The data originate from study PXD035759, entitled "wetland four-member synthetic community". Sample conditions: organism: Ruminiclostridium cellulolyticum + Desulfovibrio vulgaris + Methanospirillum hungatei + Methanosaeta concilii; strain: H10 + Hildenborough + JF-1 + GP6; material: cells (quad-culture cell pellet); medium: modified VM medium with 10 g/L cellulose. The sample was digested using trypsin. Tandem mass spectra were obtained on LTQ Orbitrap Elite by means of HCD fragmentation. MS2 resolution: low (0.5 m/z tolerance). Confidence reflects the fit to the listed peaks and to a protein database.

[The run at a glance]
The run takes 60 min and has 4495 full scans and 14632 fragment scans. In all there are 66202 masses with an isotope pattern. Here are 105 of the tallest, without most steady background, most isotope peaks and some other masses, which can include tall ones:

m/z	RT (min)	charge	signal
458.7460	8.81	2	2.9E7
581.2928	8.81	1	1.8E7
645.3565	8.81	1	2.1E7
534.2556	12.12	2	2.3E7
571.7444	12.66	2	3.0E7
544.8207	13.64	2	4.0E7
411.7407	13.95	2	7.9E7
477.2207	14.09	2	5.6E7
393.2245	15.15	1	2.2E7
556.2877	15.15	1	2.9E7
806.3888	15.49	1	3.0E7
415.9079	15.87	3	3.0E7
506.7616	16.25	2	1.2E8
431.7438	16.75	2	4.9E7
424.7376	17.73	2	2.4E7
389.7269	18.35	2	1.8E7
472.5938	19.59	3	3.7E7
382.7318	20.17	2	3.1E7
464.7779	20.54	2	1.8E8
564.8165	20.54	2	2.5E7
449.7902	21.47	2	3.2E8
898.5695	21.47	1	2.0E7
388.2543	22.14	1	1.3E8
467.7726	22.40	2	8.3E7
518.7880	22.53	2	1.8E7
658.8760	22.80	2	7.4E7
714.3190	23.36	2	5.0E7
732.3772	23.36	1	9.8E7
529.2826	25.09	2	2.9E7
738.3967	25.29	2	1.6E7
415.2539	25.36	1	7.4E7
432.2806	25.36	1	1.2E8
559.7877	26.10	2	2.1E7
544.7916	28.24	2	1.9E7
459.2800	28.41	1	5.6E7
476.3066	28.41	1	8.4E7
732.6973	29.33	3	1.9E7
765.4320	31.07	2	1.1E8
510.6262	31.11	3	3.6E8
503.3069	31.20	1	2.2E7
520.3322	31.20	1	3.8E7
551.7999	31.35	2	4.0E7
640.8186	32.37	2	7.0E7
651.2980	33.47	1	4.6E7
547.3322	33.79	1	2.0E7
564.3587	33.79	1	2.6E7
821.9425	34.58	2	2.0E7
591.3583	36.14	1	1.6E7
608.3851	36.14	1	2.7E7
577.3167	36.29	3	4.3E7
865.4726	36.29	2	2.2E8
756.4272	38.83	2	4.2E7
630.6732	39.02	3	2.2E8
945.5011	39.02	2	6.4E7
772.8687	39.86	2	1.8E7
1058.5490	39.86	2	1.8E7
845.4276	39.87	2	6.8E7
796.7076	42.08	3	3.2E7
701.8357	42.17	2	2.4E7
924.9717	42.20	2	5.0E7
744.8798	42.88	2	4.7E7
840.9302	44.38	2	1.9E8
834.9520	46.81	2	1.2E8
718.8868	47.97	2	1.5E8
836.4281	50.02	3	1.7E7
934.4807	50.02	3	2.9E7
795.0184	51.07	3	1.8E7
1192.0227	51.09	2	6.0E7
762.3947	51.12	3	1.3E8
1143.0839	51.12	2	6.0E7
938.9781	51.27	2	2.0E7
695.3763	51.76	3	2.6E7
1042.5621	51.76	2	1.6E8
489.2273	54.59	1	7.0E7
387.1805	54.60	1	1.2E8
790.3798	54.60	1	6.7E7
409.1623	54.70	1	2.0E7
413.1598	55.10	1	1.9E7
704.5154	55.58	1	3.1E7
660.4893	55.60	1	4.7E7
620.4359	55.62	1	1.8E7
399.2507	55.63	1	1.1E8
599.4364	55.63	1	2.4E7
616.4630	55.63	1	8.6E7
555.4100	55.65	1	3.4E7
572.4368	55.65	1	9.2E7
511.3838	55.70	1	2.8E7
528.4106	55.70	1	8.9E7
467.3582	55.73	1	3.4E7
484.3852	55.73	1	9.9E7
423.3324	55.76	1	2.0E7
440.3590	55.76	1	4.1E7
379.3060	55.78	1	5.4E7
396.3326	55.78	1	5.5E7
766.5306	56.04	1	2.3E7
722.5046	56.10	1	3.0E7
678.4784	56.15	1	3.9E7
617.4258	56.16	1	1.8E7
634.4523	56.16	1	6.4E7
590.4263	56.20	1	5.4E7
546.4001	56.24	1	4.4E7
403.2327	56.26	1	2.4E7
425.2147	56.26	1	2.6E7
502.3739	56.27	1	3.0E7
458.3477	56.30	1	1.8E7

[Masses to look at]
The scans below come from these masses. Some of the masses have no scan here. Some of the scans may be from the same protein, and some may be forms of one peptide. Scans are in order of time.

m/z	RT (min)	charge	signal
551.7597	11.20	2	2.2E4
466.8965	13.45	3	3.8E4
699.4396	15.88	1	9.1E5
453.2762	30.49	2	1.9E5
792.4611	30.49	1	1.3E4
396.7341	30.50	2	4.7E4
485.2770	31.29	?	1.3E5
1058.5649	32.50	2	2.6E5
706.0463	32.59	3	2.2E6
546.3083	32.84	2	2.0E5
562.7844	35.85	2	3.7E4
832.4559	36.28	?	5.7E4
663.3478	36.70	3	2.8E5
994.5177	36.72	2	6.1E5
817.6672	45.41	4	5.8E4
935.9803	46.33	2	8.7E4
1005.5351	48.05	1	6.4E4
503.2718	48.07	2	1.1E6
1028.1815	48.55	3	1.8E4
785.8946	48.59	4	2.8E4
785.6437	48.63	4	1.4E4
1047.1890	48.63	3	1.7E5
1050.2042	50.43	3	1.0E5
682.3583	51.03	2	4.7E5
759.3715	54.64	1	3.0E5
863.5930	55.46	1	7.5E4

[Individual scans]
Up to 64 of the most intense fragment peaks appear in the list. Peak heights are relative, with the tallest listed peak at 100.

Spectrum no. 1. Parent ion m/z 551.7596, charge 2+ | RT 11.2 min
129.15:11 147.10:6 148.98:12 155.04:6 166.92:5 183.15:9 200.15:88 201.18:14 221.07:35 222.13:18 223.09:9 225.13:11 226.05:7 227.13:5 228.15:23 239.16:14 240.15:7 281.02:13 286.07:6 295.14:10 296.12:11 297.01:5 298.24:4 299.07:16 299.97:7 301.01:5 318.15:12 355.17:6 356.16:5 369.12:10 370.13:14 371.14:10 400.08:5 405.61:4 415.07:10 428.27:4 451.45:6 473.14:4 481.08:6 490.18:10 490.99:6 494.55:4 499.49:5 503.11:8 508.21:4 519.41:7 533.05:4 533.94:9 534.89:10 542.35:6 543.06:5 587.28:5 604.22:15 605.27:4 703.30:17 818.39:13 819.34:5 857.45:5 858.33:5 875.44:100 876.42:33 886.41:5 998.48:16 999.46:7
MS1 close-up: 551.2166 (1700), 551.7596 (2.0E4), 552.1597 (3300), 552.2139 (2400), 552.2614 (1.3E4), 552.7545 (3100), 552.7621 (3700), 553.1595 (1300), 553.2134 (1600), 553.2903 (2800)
Plausible peptides:
  NLGDVNGDGNK (99%)
From: Glucanase (Ccel_0732, B8I7V4)
Annotated peaks: 129.15 is y(1)-H2O | 147.10 is y(1) | 200.15 is a(2) | 228.15 is b(2) | 318.15 is y(3) | 400.08 is b(4) | 473.14 is y(5)-NH3 | 490.18 is y(5) | 587.28 is y(6)-NH3 | 604.22 is y(6) | 605.27 is y(6) M+1 | 703.30 is y(7) | 818.39 is y(8) | 819.34 is y(8) M+1 | 857.45 is y(9)-H2O | 858.33 is y(9)-NH3 | 875.44 is y(9) | 876.42 is y(9) M+1

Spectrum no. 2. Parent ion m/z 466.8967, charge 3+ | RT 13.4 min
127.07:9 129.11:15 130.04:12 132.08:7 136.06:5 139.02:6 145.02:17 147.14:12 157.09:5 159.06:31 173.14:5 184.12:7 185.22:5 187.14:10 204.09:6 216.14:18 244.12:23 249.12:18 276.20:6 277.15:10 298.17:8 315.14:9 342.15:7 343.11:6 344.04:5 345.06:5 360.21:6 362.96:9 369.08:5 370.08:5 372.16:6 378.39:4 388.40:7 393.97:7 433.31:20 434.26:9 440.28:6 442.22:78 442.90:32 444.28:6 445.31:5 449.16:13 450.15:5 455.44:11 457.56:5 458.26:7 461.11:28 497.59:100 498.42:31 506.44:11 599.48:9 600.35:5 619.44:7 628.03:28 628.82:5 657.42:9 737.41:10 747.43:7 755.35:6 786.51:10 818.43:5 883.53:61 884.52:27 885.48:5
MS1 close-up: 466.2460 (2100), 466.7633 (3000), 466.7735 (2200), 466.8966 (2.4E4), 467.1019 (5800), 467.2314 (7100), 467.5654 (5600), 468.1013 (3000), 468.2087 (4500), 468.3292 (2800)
Plausible peptides:
  GSGWQPGERPAEK (99%)
From: Glucanase (Ccel_0732, B8I7V4)
Annotated peaks: 127.07 is b(2)-H2O | 129.11 is y(1)-H2O | 145.02 is b(2) | 147.14 is y(1) | 159.06 is immonium W | 184.12 is b(3)-H2O | 244.12 is y(6)³⁺ | 276.20 is y(2) | 298.17 is b(6)-H2O²⁺ | 433.31 is y(8)-H2O²⁺ | 442.22 is y(8)²⁺ | 444.28 is y(4) | 461.11 is p-H2O³⁺ | 506.44 is y(9)²⁺ | 599.48 is y(10)²⁺ | 628.03 is y(11)²⁺ | 786.51 is y(7) | 883.53 is y(8) | 884.52 is y(8) M+1

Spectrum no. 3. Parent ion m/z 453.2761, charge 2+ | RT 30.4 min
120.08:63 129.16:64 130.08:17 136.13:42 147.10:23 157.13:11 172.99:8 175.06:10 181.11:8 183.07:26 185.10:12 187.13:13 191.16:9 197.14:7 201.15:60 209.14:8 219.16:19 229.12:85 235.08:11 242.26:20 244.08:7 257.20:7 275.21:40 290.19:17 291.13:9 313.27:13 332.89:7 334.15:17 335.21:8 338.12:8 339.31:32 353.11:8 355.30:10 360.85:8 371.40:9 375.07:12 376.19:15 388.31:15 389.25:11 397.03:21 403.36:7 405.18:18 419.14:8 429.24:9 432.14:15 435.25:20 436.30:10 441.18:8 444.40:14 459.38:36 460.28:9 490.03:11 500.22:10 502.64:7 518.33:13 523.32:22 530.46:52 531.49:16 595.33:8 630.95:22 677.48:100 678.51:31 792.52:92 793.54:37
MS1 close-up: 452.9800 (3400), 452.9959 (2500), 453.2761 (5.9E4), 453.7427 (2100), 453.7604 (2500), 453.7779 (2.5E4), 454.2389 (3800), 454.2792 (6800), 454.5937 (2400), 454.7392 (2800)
Plausible peptides:
  LDFAALKK (99%)
From: Glucanase (Ccel_0732, B8I7V4)
Annotated peaks: 120.08 is immonium F | 129.16 is y(1)-H2O | 147.10 is y(1) | 201.15 is a(2) | 229.12 is b(2) | 257.20 is y(2)-H2O | 275.21 is y(2) | 339.31 is y(6)²⁺ | 376.19 is b(3) | 388.31 is y(3) | 429.24 is b(4)-H2O | 444.40 is p-H2O²⁺ | 459.38 is y(4) | 460.28 is y(4) M+1 | 500.22 is b(5)-H2O | 518.33 is b(5) | 530.46 is y(5) | 531.49 is y(5) M+1 | 677.48 is y(6) | 678.51 is y(6) M+1 | 792.52 is y(7) | 793.54 is y(7) M+1

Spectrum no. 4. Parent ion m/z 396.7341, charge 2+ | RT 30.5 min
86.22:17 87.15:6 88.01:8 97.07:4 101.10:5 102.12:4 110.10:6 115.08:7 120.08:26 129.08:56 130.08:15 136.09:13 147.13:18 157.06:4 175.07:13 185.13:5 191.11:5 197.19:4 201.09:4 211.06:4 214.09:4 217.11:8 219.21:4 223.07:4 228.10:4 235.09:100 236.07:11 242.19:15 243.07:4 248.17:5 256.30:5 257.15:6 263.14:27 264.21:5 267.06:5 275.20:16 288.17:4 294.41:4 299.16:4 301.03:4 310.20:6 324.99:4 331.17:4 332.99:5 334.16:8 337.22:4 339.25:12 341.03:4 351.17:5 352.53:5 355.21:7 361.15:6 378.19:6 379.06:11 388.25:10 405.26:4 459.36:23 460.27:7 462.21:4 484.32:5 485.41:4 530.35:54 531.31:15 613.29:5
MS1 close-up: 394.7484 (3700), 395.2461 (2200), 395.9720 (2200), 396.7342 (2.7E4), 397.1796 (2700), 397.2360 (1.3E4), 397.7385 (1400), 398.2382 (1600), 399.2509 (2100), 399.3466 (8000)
Compared with scan 3, this peptide measures about 113.08 Da lighter. The two peak together, so the shorter may have broken off the longer in the ion source. Shared peaks include that scan's y(1), y(2), y(4), y(5) and y(6)²⁺. Shifted by that mass: scan 3's b(3) to 263.14 (b(2) here), b(5) to 405.26 (b(4) here).
Plausible peptides:
  DFAALKK (99%)
From: Glucanase (Ccel_0732, B8I7V4)
Annotated peaks: 86.22 is immonium L/I | 88.01 is a(1) | 120.08 is immonium F | 129.08 is y(1)-H2O | 147.13 is y(1) | 235.09 is a(2) | 263.14 is b(2) | 275.20 is y(2) | 334.16 is b(3) | 339.25 is y(6)²⁺ | 405.26 is b(4) | 459.36 is y(4) | 460.27 is y(4) M+1 | 530.35 is y(5) | 531.31 is y(5) M+1

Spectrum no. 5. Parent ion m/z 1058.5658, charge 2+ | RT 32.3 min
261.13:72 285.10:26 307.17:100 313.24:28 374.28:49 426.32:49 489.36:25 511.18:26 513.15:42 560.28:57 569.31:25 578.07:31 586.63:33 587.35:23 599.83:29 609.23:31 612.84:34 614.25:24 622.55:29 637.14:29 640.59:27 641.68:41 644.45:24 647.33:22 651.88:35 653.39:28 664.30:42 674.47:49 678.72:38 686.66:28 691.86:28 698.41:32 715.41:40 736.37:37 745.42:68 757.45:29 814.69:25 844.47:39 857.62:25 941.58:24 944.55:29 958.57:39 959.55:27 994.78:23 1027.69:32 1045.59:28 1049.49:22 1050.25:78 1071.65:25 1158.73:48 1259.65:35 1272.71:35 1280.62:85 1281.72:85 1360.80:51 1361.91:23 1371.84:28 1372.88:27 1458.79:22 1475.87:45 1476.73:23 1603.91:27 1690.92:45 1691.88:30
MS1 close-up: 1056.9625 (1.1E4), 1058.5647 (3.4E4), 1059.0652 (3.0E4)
Plausible peptides:
  KALLSQDTSTINVANADINK (99%)
From: Glucanase (Ccel_0732, B8I7V4)
Annotated peaks: 261.13 is y(2) | 285.10 is a(3) | 313.24 is b(3) | 374.28 is y(3) | 426.32 is b(4) | 489.36 is y(4) | 513.15 is b(5) | 560.28 is y(5) | 637.14 is b(12)²⁺ | 641.68 is b(6) | 674.47 is y(6) | 686.66 is b(13)²⁺ | 745.42 is y(7) | 814.69 is b(16)²⁺ | 844.47 is y(8) | 857.62 is b(8) | 941.58 is y(9)-NH3 | 944.55 is b(9) | 958.57 is y(9) | 959.55 is y(9) M+1 | 994.78 is y(19)²⁺ | 1045.59 is b(10) | 1049.49 is p-H2O²⁺ | 1071.65 is y(10) | 1158.73 is b(11) | 1259.65 is y(12) | 1272.71 is b(12) | 1360.80 is y(13) | 1361.91 is y(13) M+1 | 1371.84 is b(13) | 1372.88 is b(13) M+1 | 1458.79 is y(14)-NH3 | 1475.87 is y(14) | 1476.73 is y(14) M+1 | 1603.91 is y(15) | 1690.92 is y(16) | 1691.88 is y(16) M+1

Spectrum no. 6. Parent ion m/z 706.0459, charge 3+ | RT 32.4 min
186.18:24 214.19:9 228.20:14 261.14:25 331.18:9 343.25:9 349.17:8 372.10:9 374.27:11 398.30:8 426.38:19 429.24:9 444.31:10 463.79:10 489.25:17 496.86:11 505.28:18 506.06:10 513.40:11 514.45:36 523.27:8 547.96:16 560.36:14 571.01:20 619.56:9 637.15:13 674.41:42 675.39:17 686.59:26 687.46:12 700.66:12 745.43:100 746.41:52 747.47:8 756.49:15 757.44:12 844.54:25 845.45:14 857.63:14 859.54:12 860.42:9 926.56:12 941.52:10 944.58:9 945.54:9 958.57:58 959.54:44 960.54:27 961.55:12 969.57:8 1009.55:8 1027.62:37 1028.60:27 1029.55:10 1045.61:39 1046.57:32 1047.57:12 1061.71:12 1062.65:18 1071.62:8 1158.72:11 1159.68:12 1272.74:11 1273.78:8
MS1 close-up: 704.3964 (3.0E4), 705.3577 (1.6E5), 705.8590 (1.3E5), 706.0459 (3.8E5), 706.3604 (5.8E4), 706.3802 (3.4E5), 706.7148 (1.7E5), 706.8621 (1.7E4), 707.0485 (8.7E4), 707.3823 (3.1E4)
The same neutral mass as scan 5, in a different charge state and at about the same time. The peaks in common include that scan's y(3), y(4), y(5), y(6), y(7), y(8), y(9) and y(10).
Plausible peptides:
  KALLSQDTSTINVANADINK (99%)
From: Glucanase (Ccel_0732, B8I7V4)
Annotated peaks: 261.14 is y(2) | 374.27 is y(3) | 398.30 is a(4) | 426.38 is b(4) | 429.24 is b(8)²⁺ | 489.25 is y(4) | 513.40 is b(5) | 514.45 is b(10)-H2O²⁺ | 523.27 is b(10)²⁺ | 560.36 is y(5) | 571.01 is b(11)-H2O²⁺ | 637.15 is b(12)²⁺ | 674.41 is y(6) | 675.39 is y(6) M+1 | 686.59 is b(13)²⁺ | 745.43 is y(7) | 746.41 is y(7) M+1 | 756.49 is b(7) | 844.54 is y(8) | 845.45 is y(8) M+1 | 857.63 is b(8) | 926.56 is b(9)-H2O | 941.52 is y(9)-NH3 | 944.58 is b(9) | 958.57 is y(9) | 959.54 is y(9) M+1 | 1027.62 is b(10)-H2O | 1028.60 is b(10)-H2O M+1 | 1045.61 is b(10) | 1046.57 is b(10) M+1 | 1071.62 is y(10) | 1158.72 is b(11) | 1272.74 is b(12) | 1273.78 is b(12) M+1

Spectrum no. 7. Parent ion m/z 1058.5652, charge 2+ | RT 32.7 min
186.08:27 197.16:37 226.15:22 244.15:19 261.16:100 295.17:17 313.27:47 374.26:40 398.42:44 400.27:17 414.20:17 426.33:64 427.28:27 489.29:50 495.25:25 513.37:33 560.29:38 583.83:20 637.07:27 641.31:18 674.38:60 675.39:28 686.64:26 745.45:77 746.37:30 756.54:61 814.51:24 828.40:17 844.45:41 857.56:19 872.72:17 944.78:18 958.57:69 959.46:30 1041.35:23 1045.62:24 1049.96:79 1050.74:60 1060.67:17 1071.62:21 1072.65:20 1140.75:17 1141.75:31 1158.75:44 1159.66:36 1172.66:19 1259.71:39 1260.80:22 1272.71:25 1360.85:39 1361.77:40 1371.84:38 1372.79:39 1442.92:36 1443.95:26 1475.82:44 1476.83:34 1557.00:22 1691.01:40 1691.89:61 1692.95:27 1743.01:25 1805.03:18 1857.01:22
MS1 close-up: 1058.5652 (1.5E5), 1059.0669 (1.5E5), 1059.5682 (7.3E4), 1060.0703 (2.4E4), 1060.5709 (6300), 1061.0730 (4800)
The same neutral mass as scan 6, at another charge and at about the same time. The peaks in common include scan 6's y(3), y(4), y(5), y(6), y(7), y(8), y(9) and y(10).
Plausible peptides:
  KALLSQDTSTINVANADINK (99%)
From: Glucanase (Ccel_0732, B8I7V4)
Annotated peaks: 244.15 is y(2)-NH3 | 261.16 is y(2) | 295.17 is b(3)-H2O | 313.27 is b(3) | 374.26 is y(3) | 426.33 is b(4) | 489.29 is y(4) | 495.25 is b(5)-H2O | 513.37 is b(5) | 560.29 is y(5) | 637.07 is b(12)²⁺ | 641.31 is b(6) | 674.38 is y(6) | 675.39 is y(6) M+1 | 686.64 is b(13)²⁺ | 745.45 is y(7) | 746.37 is y(7) M+1 | 756.54 is b(7) | 814.51 is b(16)²⁺ | 844.45 is y(8) | 857.56 is b(8) | 958.57 is y(9) | 959.46 is y(9) M+1 | 1045.62 is b(10) | 1049.96 is p-H2O²⁺ | 1071.62 is y(10) | 1140.75 is b(11)-H2O | 1158.75 is b(11) | 1159.66 is b(11) M+1 | 1172.66 is y(11) | 1259.71 is y(12) | 1260.80 is y(12) M+1 | 1272.71 is b(12) | 1360.85 is y(13) | 1361.77 is y(13) M+1 | 1371.84 is b(13) | 1372.79 is b(13) M+1 | 1442.92 is b(14) | 1443.95 is b(14) M+1 | 1475.82 is y(14) | 1476.83 is y(14) M+1 | 1557.00 is b(15) | 1691.01 is y(16) | 1743.01 is b(17)

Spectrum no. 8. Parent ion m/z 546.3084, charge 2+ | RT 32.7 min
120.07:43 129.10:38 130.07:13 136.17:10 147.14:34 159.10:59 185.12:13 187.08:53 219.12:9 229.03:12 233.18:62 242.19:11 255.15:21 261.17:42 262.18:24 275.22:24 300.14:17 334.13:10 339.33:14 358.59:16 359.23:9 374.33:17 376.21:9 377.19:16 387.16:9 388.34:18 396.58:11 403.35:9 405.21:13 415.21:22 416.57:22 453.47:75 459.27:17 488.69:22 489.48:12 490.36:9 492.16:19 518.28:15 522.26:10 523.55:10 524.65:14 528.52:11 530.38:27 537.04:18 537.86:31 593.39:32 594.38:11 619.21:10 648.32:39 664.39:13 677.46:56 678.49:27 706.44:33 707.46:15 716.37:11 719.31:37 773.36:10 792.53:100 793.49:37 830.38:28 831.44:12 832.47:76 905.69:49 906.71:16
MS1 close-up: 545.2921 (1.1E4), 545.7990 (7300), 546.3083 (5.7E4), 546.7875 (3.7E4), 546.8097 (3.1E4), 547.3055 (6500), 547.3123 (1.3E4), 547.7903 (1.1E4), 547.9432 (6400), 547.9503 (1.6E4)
Against scan 3, this peptide measures about 186.06 Da heavier. Shared peaks include that scan's y(1), y(2), y(3), y(4), y(5), y(6), y(6)²⁺ and y(7). Moved by the same mass: that scan's b(2) to 415.21 (b(4) here).
Plausible peptides:
  DALDFAALKK (99%)
From: Glucanase (Ccel_0732, B8I7V4)
Annotated peaks: 120.07 is immonium F | 129.10 is y(1)-H2O | 147.14 is y(1) | 159.10 is a(2) | 187.08 is b(2) | 275.22 is y(2) | 300.14 is b(3) | 339.33 is y(6)²⁺ | 387.16 is a(4) | 388.34 is y(3) | 415.21 is b(4) | 453.47 is y(8)²⁺ | 459.27 is y(4) | 530.38 is y(5) | 677.46 is y(6) | 678.49 is y(6) M+1 | 792.53 is y(7) | 793.49 is y(7) M+1 | 905.69 is y(8) | 906.71 is y(8) M+1

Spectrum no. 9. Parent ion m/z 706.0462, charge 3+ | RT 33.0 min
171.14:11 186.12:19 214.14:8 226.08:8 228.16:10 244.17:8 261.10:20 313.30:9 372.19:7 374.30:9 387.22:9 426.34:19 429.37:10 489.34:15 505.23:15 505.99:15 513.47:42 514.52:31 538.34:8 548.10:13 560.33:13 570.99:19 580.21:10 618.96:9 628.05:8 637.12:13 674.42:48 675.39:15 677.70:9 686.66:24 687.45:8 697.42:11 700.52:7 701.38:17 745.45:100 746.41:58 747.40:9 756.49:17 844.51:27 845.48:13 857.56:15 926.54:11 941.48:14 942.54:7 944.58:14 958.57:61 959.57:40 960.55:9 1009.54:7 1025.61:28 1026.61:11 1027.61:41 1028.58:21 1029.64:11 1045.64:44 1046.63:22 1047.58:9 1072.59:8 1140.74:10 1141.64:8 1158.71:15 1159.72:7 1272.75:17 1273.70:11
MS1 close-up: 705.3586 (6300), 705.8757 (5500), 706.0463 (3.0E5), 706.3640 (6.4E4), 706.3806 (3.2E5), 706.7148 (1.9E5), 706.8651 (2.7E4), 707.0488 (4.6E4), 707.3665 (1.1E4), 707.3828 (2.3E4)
The same neutral mass as scan 5, at another charge. Recurring here: scan 5's y(2), y(3), y(4), y(5), y(6), y(7), y(8) and y(9).
Plausible peptides:
  KALLSQDTSTINVANADINK (99%)
From: Glucanase (Ccel_0732, B8I7V4)
Annotated peaks: 244.17 is y(2)-NH3 | 261.10 is y(2) | 313.30 is b(3) | 374.30 is y(3) | 426.34 is b(4) | 429.37 is b(8)²⁺ | 489.34 is y(4) | 513.47 is b(5) | 560.33 is y(5) | 570.99 is b(11)-H2O²⁺ | 580.21 is b(11)²⁺ | 628.05 is b(12)-H2O²⁺ | 637.12 is b(12)²⁺ | 674.42 is y(6) | 675.39 is y(6) M+1 | 686.66 is b(13)²⁺ | 745.45 is y(7) | 746.41 is y(7) M+1 | 756.49 is b(7) | 844.51 is y(8) | 845.48 is y(8) M+1 | 857.56 is b(8) | 926.54 is b(9)-H2O | 941.48 is y(9)-NH3 | 942.54 is y(9)-NH3 M+1 | 944.58 is b(9) | 958.57 is y(9) | 959.57 is y(9) M+1 | 1027.61 is b(10)-H2O | 1028.58 is b(10)-H2O M+1 | 1045.64 is b(10) | 1046.63 is b(10) M+1 | 1158.71 is b(11) | 1159.72 is b(11) M+1 | 1272.75 is b(12) | 1273.70 is b(12) M+1

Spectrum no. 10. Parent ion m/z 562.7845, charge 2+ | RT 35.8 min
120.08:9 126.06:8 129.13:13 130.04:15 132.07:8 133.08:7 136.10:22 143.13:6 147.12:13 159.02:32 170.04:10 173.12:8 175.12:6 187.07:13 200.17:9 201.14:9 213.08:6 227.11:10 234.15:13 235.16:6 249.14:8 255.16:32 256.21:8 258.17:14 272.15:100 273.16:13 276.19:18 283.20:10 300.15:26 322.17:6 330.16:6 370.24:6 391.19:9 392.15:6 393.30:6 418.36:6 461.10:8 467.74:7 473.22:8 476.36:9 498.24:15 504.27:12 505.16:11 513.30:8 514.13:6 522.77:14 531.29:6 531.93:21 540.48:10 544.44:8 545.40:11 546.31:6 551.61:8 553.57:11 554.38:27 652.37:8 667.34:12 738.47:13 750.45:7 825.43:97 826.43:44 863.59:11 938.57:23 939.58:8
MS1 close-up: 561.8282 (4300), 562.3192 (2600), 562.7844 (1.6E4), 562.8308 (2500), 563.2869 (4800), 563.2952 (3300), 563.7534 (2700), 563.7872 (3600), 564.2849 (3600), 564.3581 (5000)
Plausible peptides:
  WISAYLDEK (99%)
From: Glucanase (Ccel_0732, B8I7V4)
Annotated peaks: 129.13 is y(1)-H2O | 136.10 is immonium Y | 147.12 is y(1) | 258.17 is y(2)-H2O | 272.15 is a(2) | 276.19 is y(2) | 300.15 is b(2) | 391.19 is y(3) | 504.27 is y(4) | 667.34 is y(5) | 738.47 is y(6) | 825.43 is y(7) | 826.43 is y(7) M+1 | 938.57 is y(8) | 939.58 is y(8) M+1

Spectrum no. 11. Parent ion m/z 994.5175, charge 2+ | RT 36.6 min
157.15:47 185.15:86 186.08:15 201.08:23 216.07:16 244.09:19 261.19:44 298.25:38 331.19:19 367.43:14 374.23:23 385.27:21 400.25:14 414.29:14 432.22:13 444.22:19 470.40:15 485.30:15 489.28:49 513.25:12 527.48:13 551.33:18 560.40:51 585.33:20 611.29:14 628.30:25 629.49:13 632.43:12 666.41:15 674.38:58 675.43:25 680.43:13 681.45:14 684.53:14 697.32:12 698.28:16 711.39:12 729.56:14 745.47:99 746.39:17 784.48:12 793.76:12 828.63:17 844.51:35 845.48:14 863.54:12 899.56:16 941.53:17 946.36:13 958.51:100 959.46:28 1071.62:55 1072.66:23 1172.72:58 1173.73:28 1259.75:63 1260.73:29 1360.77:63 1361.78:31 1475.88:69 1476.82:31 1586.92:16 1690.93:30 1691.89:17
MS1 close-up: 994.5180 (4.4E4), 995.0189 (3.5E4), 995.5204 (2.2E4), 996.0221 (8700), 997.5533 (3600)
Compared with scan 7, the neutral mass is about 128.10 Da lighter. The peaks in common include scan 7's y(8), y(9), y(10), y(11), y(12), y(13), y(14) and y(16). Shifted by that mass: scan 7's b(3) to 185.15 (b(2) here), b(4) to 298.25 (b(3) here), b(5) to 385.27 (b(4) here), b(6) to 513.25 (b(5) here), b(7) to 628.30 (b(6) here).
Plausible peptides:
  ALLSQDTSTINVANADINK (99%)
From: Glucanase (Ccel_0732, B8I7V4)
Annotated peaks: 157.15 is a(2) | 185.15 is b(2) | 244.09 is y(2)-NH3 | 261.19 is y(2) | 298.25 is b(3) | 374.23 is y(3) | 385.27 is b(4) | 485.30 is a(5) | 489.28 is y(4) | 513.25 is b(5) | 527.48 is y(10)-H2O²⁺ | 560.40 is y(5) | 611.29 is b(6)-NH3 | 628.30 is b(6) | 629.49 is b(6) M+1 | 674.38 is y(6) | 675.43 is y(6) M+1 | 711.39 is b(7)-H2O | 729.56 is b(7) or y(14)-H2O²⁺ | 745.47 is y(7) | 746.39 is y(7) M+1 | 844.51 is y(8) | 845.48 is y(8) M+1 | 899.56 is b(9)-H2O | 941.53 is y(9)-NH3 | 958.51 is y(9) | 959.46 is y(9) M+1 | 1071.62 is y(10) | 1072.66 is y(10) M+1 | 1172.72 is y(11) | 1173.73 is y(11) M+1 | 1259.75 is y(12) | 1260.73 is y(12) M+1 | 1360.77 is y(13) | 1361.78 is y(13) M+1 | 1475.88 is y(14) | 1476.82 is y(14) M+1 | 1690.93 is y(16) | 1691.89 is y(16) M+1

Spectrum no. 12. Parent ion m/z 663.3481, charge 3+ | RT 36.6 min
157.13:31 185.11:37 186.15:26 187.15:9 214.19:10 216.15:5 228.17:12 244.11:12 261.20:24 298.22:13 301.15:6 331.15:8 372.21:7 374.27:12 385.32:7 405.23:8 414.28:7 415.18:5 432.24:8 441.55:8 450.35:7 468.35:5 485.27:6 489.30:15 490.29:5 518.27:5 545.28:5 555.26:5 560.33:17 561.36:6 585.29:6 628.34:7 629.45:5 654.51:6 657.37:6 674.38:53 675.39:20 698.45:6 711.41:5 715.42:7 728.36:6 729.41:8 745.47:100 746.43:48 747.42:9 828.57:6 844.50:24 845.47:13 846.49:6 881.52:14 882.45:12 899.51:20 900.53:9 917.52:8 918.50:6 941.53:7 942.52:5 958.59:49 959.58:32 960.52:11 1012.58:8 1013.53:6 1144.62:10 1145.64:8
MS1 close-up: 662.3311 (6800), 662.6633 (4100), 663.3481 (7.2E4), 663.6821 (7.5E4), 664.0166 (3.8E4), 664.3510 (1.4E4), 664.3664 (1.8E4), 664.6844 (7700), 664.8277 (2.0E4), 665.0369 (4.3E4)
The same neutral mass as scan 11, in a different charge state and at about the same time. Recurring here: that scan's y(2), y(3), y(4), y(5), y(6), y(7), y(8) and y(9).
Plausible peptides:
  ALLSQDTSTINVANADINK (99%)
From: Glucanase (Ccel_0732, B8I7V4)
Annotated peaks: 157.13 is a(2) | 185.11 is b(2) | 244.11 is y(2)-NH3 | 261.20 is y(2) | 298.22 is b(3) | 374.27 is y(3) | 385.32 is b(4) | 450.35 is b(9)-H2O²⁺ | 489.30 is y(4) | 490.29 is y(4) M+1 | 560.33 is y(5) | 561.36 is y(5) M+1 | 628.34 is b(6) | 674.38 is y(6) | 675.39 is y(6) M+1 | 711.41 is b(7)-H2O | 728.36 is y(7)-NH3 | 729.41 is b(7) | 745.47 is y(7) | 746.43 is y(7) M+1 | 844.50 is y(8) | 845.47 is y(8) M+1 | 899.51 is b(9)-H2O | 900.53 is b(9)-H2O M+1 | 917.52 is b(9) | 918.50 is b(9) M+1 | 941.53 is y(9)-NH3 | 958.59 is y(9) | 959.58 is y(9) M+1 | 1012.58 is b(10)-H2O | 1144.62 is b(11) | 1145.64 is b(11) M+1

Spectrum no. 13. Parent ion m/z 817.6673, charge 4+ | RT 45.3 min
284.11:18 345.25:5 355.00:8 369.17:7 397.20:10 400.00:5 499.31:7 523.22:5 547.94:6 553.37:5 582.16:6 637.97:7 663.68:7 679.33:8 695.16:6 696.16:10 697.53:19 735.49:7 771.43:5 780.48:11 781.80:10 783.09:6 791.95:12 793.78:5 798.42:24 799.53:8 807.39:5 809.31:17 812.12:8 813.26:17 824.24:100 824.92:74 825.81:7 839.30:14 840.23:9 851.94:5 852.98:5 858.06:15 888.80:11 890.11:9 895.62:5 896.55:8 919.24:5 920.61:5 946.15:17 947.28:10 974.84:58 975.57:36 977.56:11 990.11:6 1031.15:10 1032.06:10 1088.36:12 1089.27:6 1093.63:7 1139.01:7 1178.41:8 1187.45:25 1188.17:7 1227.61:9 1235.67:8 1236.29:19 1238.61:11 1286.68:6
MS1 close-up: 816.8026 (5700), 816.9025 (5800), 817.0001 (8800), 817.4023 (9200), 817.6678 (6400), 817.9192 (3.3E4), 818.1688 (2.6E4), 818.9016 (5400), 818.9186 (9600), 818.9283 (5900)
Plausible peptides:
  GPEIGGSVTPPTNLGDVNGDGNKDALDFAALKK (99%)
From: Glucanase (Ccel_0732, B8I7V4)
Annotated peaks: 284.11 is b(3) | 369.17 is a(4) | 397.20 is b(4) | 679.33 is b(8)-H2O | 696.16 is y(13)²⁺ | 697.53 is b(8) | 780.48 is b(9)-H2O | 791.95 is y(23)³⁺ | 798.42 is b(9) | 799.53 is b(9) M+1 | 813.26 is p-H2O⁴⁺ | 824.24 is y(24)³⁺ | 839.30 is y(16)²⁺ | 858.06 is y(25)³⁺ | 888.80 is y(17)²⁺ | 895.62 is b(10) | 946.15 is y(18)²⁺ | 974.84 is y(19)²⁺ | 1031.15 is y(20)²⁺ | 1088.36 is y(21)²⁺ | 1093.63 is b(12) | 1187.45 is y(23)²⁺ | 1235.67 is y(24)²⁺ | 1238.61 is b(26)²⁺

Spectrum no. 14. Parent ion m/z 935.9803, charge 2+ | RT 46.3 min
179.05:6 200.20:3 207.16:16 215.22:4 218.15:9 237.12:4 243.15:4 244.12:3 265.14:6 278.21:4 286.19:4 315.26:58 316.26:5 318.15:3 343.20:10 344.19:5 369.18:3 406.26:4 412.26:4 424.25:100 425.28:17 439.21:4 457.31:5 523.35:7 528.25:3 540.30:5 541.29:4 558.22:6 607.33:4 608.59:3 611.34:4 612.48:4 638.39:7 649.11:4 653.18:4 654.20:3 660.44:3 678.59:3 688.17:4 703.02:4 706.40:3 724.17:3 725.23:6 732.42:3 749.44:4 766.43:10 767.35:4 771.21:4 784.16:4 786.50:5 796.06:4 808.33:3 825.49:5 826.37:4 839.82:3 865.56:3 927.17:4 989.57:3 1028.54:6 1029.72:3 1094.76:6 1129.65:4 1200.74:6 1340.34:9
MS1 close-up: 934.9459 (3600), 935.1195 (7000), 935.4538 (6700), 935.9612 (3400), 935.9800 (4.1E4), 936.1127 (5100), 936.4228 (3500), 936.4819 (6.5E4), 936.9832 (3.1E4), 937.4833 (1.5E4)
Plausible peptides: no peptide assigned

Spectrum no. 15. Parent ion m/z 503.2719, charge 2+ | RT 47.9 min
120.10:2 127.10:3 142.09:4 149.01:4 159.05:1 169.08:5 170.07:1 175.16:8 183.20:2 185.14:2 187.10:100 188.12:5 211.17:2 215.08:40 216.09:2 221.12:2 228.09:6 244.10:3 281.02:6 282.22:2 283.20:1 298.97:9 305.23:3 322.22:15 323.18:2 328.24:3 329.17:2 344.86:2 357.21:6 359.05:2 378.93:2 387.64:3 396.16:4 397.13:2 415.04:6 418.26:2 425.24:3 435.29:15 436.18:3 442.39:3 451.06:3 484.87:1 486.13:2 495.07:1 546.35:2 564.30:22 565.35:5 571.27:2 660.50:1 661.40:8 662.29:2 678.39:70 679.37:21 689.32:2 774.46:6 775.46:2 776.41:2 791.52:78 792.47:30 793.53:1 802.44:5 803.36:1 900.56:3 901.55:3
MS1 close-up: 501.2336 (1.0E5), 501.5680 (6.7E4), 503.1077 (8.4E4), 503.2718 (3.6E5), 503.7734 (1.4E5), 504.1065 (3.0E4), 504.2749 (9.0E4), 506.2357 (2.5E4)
Plausible peptides:
  DVLNEIFR (99%)
From: Chemotaxis protein CheA (Ccel_2027, B8I3N0)
Annotated peaks: 175.16 is y(1) | 187.10 is a(2) | 215.08 is b(2) | 305.23 is y(2)-NH3 | 322.22 is y(2) | 328.24 is b(3) | 425.24 is b(4)-NH3 | 435.29 is y(3) | 436.18 is y(3) M+1 | 442.39 is b(4) | 564.30 is y(4) | 565.35 is y(4) M+1 | 571.27 is b(5) | 661.40 is y(5)-NH3 | 662.29 is y(5)-NH3 M+1 | 678.39 is y(5) | 679.37 is y(5) M+1 | 774.46 is y(6)-NH3 | 775.46 is y(6)-NH3 M+1 | 791.52 is y(6) | 792.47 is y(6) M+1

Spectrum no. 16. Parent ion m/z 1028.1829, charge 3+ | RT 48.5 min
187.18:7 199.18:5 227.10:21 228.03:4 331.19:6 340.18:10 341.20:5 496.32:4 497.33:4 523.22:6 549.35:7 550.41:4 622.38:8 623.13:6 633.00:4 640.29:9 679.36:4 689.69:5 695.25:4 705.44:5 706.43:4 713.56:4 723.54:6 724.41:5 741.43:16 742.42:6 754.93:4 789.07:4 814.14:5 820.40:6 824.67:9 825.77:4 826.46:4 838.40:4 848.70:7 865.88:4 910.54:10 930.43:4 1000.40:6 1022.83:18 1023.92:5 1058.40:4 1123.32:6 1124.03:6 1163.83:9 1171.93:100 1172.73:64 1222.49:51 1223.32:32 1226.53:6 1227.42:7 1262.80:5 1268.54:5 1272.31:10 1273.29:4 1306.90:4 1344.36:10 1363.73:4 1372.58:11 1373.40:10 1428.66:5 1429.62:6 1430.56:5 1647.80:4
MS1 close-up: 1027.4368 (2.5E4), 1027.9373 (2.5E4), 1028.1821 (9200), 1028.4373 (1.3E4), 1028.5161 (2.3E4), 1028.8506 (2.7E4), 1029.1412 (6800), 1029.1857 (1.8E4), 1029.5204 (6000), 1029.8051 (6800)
Plausible peptides:
  PEIGGSVTPPTNLGDVNGDGNKDALDFAALK (90%)
From: Glucanase (Ccel_0732, B8I7V4)
Annotated peaks: 227.10 is b(2) | 331.19 is y(3) | 340.18 is b(3) | 523.22 is b(6)-H2O | 549.35 is y(5) | 622.38 is b(7)-H2O | 640.29 is b(7) | 741.43 is b(8) | 742.42 is b(8) M+1 | 820.40 is b(9)-H2O | 824.67 is y(16)²⁺ | 838.40 is b(9) | 910.54 is y(18)²⁺ | 930.43 is b(20)-H2O²⁺ | 1123.32 is y(22)²⁺ | 1171.93 is y(23)²⁺ | 1222.49 is y(24)²⁺ | 1372.58 is y(28)²⁺ | 1428.66 is y(29)²⁺ | 1647.80 is y(16)

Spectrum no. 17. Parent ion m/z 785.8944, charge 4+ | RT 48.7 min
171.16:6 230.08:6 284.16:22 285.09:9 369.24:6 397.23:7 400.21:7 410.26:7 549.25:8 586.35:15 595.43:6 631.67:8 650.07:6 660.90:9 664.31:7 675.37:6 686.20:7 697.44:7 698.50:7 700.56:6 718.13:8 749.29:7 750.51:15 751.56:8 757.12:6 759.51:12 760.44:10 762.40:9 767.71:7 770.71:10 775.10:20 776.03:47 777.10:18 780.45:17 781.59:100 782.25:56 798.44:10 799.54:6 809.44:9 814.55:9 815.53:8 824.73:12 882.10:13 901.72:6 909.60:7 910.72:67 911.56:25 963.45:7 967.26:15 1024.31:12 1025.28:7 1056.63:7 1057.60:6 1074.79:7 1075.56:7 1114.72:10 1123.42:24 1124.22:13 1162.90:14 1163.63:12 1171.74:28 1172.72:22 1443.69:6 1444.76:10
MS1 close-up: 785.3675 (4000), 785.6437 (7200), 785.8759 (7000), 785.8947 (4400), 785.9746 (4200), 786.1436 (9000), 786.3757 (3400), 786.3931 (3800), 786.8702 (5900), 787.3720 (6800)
Plausible peptides:
  GPEIGGSVTPPTNLGDVNGDGNKDALDFAALK at M+1 (95%)
From: Glucanase (Ccel_0732, B8I7V4)
Annotated peaks: 284.16 is b(3) | 369.24 is a(4) | 397.23 is b(4) | 549.25 is y(5) | 660.90 is b(14)²⁺ | 664.31 is y(6) | 697.44 is b(8) | 718.13 is y(14)²⁺ | 749.29 is y(22)³⁺ | 759.51 is y(7)-H2O | 775.10 is y(15)²⁺ | 780.45 is b(9)-H2O | 798.44 is b(9) | 799.54 is b(9) M+1 | 824.73 is y(16)²⁺ | 882.10 is y(17)²⁺ or b(19)²⁺ | 910.72 is y(18)²⁺ | 963.45 is y(9) | 967.26 is y(19)²⁺ | 1024.31 is y(20)²⁺ | 1075.56 is b(12)-H2O | 1123.42 is y(22)²⁺ | 1171.74 is y(23)²⁺

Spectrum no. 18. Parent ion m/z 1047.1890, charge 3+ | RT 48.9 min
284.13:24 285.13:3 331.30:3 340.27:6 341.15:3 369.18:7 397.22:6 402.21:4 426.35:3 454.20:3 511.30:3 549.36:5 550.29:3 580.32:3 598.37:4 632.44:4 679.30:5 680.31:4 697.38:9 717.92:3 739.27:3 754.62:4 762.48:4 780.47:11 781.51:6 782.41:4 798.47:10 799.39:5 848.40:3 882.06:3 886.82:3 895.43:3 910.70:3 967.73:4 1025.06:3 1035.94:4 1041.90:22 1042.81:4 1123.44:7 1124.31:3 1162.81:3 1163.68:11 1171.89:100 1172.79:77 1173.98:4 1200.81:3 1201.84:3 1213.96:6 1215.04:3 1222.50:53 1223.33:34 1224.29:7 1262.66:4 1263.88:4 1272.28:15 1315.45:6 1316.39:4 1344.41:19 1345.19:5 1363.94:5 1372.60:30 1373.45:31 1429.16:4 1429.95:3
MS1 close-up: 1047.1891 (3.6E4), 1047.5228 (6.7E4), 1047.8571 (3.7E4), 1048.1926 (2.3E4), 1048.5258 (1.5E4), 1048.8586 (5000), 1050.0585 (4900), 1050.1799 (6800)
Against scan 16, the neutral mass is about 57.02 Da heavier. Recurring here: that scan's y(3), y(5), y(18)²⁺, y(23)²⁺, y(24)²⁺ and y(28)²⁺. Moved by the same mass: that scan's b(2) to 284.13 (b(3) here), b(3) to 397.22 (b(4) here), b(7) to 697.38 (b(8) here), b(8) to 798.47 (b(9) here), b(9) to 895.43 (b(10) here).
Plausible peptides:
  GPEIGGSVTPPTNLGDVNGDGNKDALDFAALK (99%)
From: Glucanase (Ccel_0732, B8I7V4)
Annotated peaks: 284.13 is b(3) | 331.30 is y(3) | 397.22 is b(4) | 402.21 is y(4) | 454.20 is b(5) | 511.30 is b(6) | 549.36 is y(5) | 580.32 is b(7)-H2O | 598.37 is b(7) | 679.30 is b(8)-H2O | 697.38 is b(8) | 717.92 is y(14)²⁺ | 780.47 is b(9)-H2O | 781.51 is b(9)-H2O M+1 | 798.47 is b(9) | 799.39 is b(9) M+1 | 895.43 is b(10) | 910.70 is y(18)²⁺ | 1025.06 is b(22)²⁺ | 1171.89 is y(23)²⁺ | 1222.50 is y(24)²⁺ | 1262.66 is y(12) | 1315.45 is y(26)²⁺ | 1372.60 is y(28)²⁺

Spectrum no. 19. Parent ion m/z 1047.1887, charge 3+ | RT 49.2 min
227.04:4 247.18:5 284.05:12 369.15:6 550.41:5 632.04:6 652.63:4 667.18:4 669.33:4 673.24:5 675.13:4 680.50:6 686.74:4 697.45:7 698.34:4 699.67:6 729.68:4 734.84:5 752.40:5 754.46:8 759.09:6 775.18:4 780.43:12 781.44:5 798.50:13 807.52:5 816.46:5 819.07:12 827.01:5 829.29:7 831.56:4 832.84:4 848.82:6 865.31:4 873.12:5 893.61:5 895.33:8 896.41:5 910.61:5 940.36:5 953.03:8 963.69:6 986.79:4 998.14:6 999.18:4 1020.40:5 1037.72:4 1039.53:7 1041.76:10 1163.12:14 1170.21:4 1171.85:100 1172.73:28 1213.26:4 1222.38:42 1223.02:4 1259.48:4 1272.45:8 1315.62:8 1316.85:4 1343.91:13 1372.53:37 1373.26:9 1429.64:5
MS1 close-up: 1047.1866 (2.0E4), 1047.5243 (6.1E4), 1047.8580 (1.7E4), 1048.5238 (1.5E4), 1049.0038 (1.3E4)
The same precursor as scan 18 and at about the same time. The peaks in common include that scan's b(3), b(8), b(9), y(18)²⁺, y(23)²⁺, y(24)²⁺, y(26)²⁺ and y(28)²⁺.
Plausible peptides:
  GPEIGGSVTPPTNLGDVNGDGNKDALDFAALK (90%)
From: Glucanase (Ccel_0732, B8I7V4)
Annotated peaks: 284.05 is b(3) | 632.04 is y(12)²⁺ | 697.45 is b(8) | 780.43 is b(9)-H2O | 781.44 is b(9)-H2O M+1 | 798.50 is b(9) | 831.56 is y(8)-NH3 | 910.61 is y(18)²⁺ | 963.69 is y(9) | 1171.85 is y(23)²⁺ | 1222.38 is y(24)²⁺ | 1315.62 is y(26)²⁺ | 1343.91 is y(27)²⁺ | 1372.53 is y(28)²⁺

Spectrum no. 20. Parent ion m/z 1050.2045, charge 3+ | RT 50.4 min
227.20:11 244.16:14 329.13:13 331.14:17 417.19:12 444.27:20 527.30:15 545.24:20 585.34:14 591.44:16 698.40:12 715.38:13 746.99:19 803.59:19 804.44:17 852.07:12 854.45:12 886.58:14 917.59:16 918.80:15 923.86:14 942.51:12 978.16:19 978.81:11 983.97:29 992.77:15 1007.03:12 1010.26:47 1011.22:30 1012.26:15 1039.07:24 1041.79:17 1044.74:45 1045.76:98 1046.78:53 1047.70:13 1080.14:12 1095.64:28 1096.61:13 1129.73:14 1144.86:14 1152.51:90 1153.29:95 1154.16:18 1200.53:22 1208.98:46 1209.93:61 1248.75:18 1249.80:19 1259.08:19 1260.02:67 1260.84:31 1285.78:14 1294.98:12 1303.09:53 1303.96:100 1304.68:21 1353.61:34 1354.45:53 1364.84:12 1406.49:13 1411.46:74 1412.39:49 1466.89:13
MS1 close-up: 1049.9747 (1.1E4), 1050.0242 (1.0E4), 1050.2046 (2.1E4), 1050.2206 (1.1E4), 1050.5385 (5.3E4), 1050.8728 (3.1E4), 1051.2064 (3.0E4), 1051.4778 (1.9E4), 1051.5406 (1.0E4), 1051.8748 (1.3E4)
Plausible peptides:
  LSQDTSTINVANADINKDGSIDAVDFALLK (90%)
From: Glucanase (Ccel_0732, B8I7V4)
Annotated peaks: 329.13 is b(3) | 444.27 is y(4) or b(4) | 527.30 is b(5)-H2O | 545.24 is b(5) | 591.44 is y(5) | 715.38 is b(7)-H2O | 803.59 is y(15)²⁺ | 917.59 is y(17)²⁺ | 1010.26 is y(19)²⁺ | 1045.76 is y(20)²⁺ | 1152.51 is y(22)²⁺ | 1208.98 is y(23)²⁺ | 1248.75 is y(12) | 1259.08 is y(24)²⁺ | 1303.09 is y(25)²⁺ | 1353.61 is y(26)²⁺ or b(26)²⁺

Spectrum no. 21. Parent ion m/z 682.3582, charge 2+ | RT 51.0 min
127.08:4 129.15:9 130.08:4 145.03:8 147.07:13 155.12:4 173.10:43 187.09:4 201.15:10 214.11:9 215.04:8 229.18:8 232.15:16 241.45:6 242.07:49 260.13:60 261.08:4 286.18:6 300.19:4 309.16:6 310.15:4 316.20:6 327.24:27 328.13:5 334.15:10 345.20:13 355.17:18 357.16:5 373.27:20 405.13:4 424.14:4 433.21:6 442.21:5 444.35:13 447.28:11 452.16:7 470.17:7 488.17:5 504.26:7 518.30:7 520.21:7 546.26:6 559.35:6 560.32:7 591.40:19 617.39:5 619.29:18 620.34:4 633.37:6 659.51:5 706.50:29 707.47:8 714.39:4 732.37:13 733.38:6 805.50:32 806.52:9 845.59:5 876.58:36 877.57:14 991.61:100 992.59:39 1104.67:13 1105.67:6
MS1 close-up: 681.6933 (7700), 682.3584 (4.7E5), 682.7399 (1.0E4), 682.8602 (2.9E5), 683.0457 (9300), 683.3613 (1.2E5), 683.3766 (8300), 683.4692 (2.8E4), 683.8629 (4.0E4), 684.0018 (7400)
Plausible peptides:
  DGSIDAVDFALLK (99%)
From: Glucanase (Ccel_0732, B8I7V4)
Annotated peaks: 129.15 is y(1)-H2O | 145.03 is a(2) | 147.07 is y(1) | 155.12 is b(2)-H2O | 173.10 is b(2) | 232.15 is a(3) | 242.07 is b(3)-H2O | 260.13 is b(3) | 345.20 is a(4) | 355.17 is b(4)-H2O | 373.27 is b(4) or y(3) | 444.35 is y(4) | 470.17 is b(5)-H2O | 488.17 is b(5) | 559.35 is b(6) | 591.40 is y(5) | 706.50 is y(6) | 707.47 is y(6) M+1 | 805.50 is y(7) | 806.52 is y(7) M+1 | 876.58 is y(8) | 877.57 is y(8) M+1 | 991.61 is y(9) | 992.59 is y(9) M+1 | 1104.67 is y(10) | 1105.67 is y(10) M+1

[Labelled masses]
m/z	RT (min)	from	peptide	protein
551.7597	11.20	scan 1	NLGDVNGDGNK	Glucanase (B8I7V4)
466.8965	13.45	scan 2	GSGWQPGERPAEK	Glucanase (B8I7V4)
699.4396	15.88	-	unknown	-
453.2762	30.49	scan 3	LDFAALKK	Glucanase (B8I7V4)
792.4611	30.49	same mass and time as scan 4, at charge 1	DFAALKK	Glucanase (B8I7V4)
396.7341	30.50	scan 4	DFAALKK	Glucanase (B8I7V4)
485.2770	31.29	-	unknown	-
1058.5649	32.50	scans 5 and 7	KALLSQDTSTINVANADINK	Glucanase (B8I7V4)
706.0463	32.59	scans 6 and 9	KALLSQDTSTINVANADINK	Glucanase (B8I7V4)
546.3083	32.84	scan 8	DALDFAALKK	Glucanase (B8I7V4)
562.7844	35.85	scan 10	WISAYLDEK	Glucanase (B8I7V4)
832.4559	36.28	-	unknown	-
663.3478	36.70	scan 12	ALLSQDTSTINVANADINK	Glucanase (B8I7V4)
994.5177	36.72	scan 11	ALLSQDTSTINVANADINK	Glucanase (B8I7V4)
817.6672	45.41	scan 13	GPEIGGSVTPPTNLGDVNGDGNKDALDFAALKK	Glucanase (B8I7V4)
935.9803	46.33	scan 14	unknown	-
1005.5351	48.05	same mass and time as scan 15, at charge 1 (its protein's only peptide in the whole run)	DVLNEIFR	Chemotaxis protein CheA (B8I3N0) (rests on one peptide)
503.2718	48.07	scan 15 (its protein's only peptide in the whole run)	DVLNEIFR	Chemotaxis protein CheA (B8I3N0) (rests on one peptide)
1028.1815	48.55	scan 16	PEIGGSVTPPTNLGDVNGDGNKDALDFAALK	Glucanase (B8I7V4)
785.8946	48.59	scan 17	GPEIGGSVTPPTNLGDVNGDGNKDALDFAALK at M+1	Glucanase (B8I7V4)
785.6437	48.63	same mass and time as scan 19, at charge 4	GPEIGGSVTPPTNLGDVNGDGNKDALDFAALK	Glucanase (B8I7V4)
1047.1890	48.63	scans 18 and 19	GPEIGGSVTPPTNLGDVNGDGNKDALDFAALK	Glucanase (B8I7V4)
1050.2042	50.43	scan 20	LSQDTSTINVANADINKDGSIDAVDFALLK	Glucanase (B8I7V4)
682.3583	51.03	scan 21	DGSIDAVDFALLK	Glucanase (B8I7V4)
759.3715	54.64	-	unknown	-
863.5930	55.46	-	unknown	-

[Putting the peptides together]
- Scans 1, 2, 3, 4, 5, 6, 7, 8, 9, 10, 11, 12, 13, 16, 17, 18, 19, 20 and 21: 13 peptides of Glucanase (Ccel_0732, B8I7V4). These scans cover residues 767-779 and 803-876 of its 885 residues.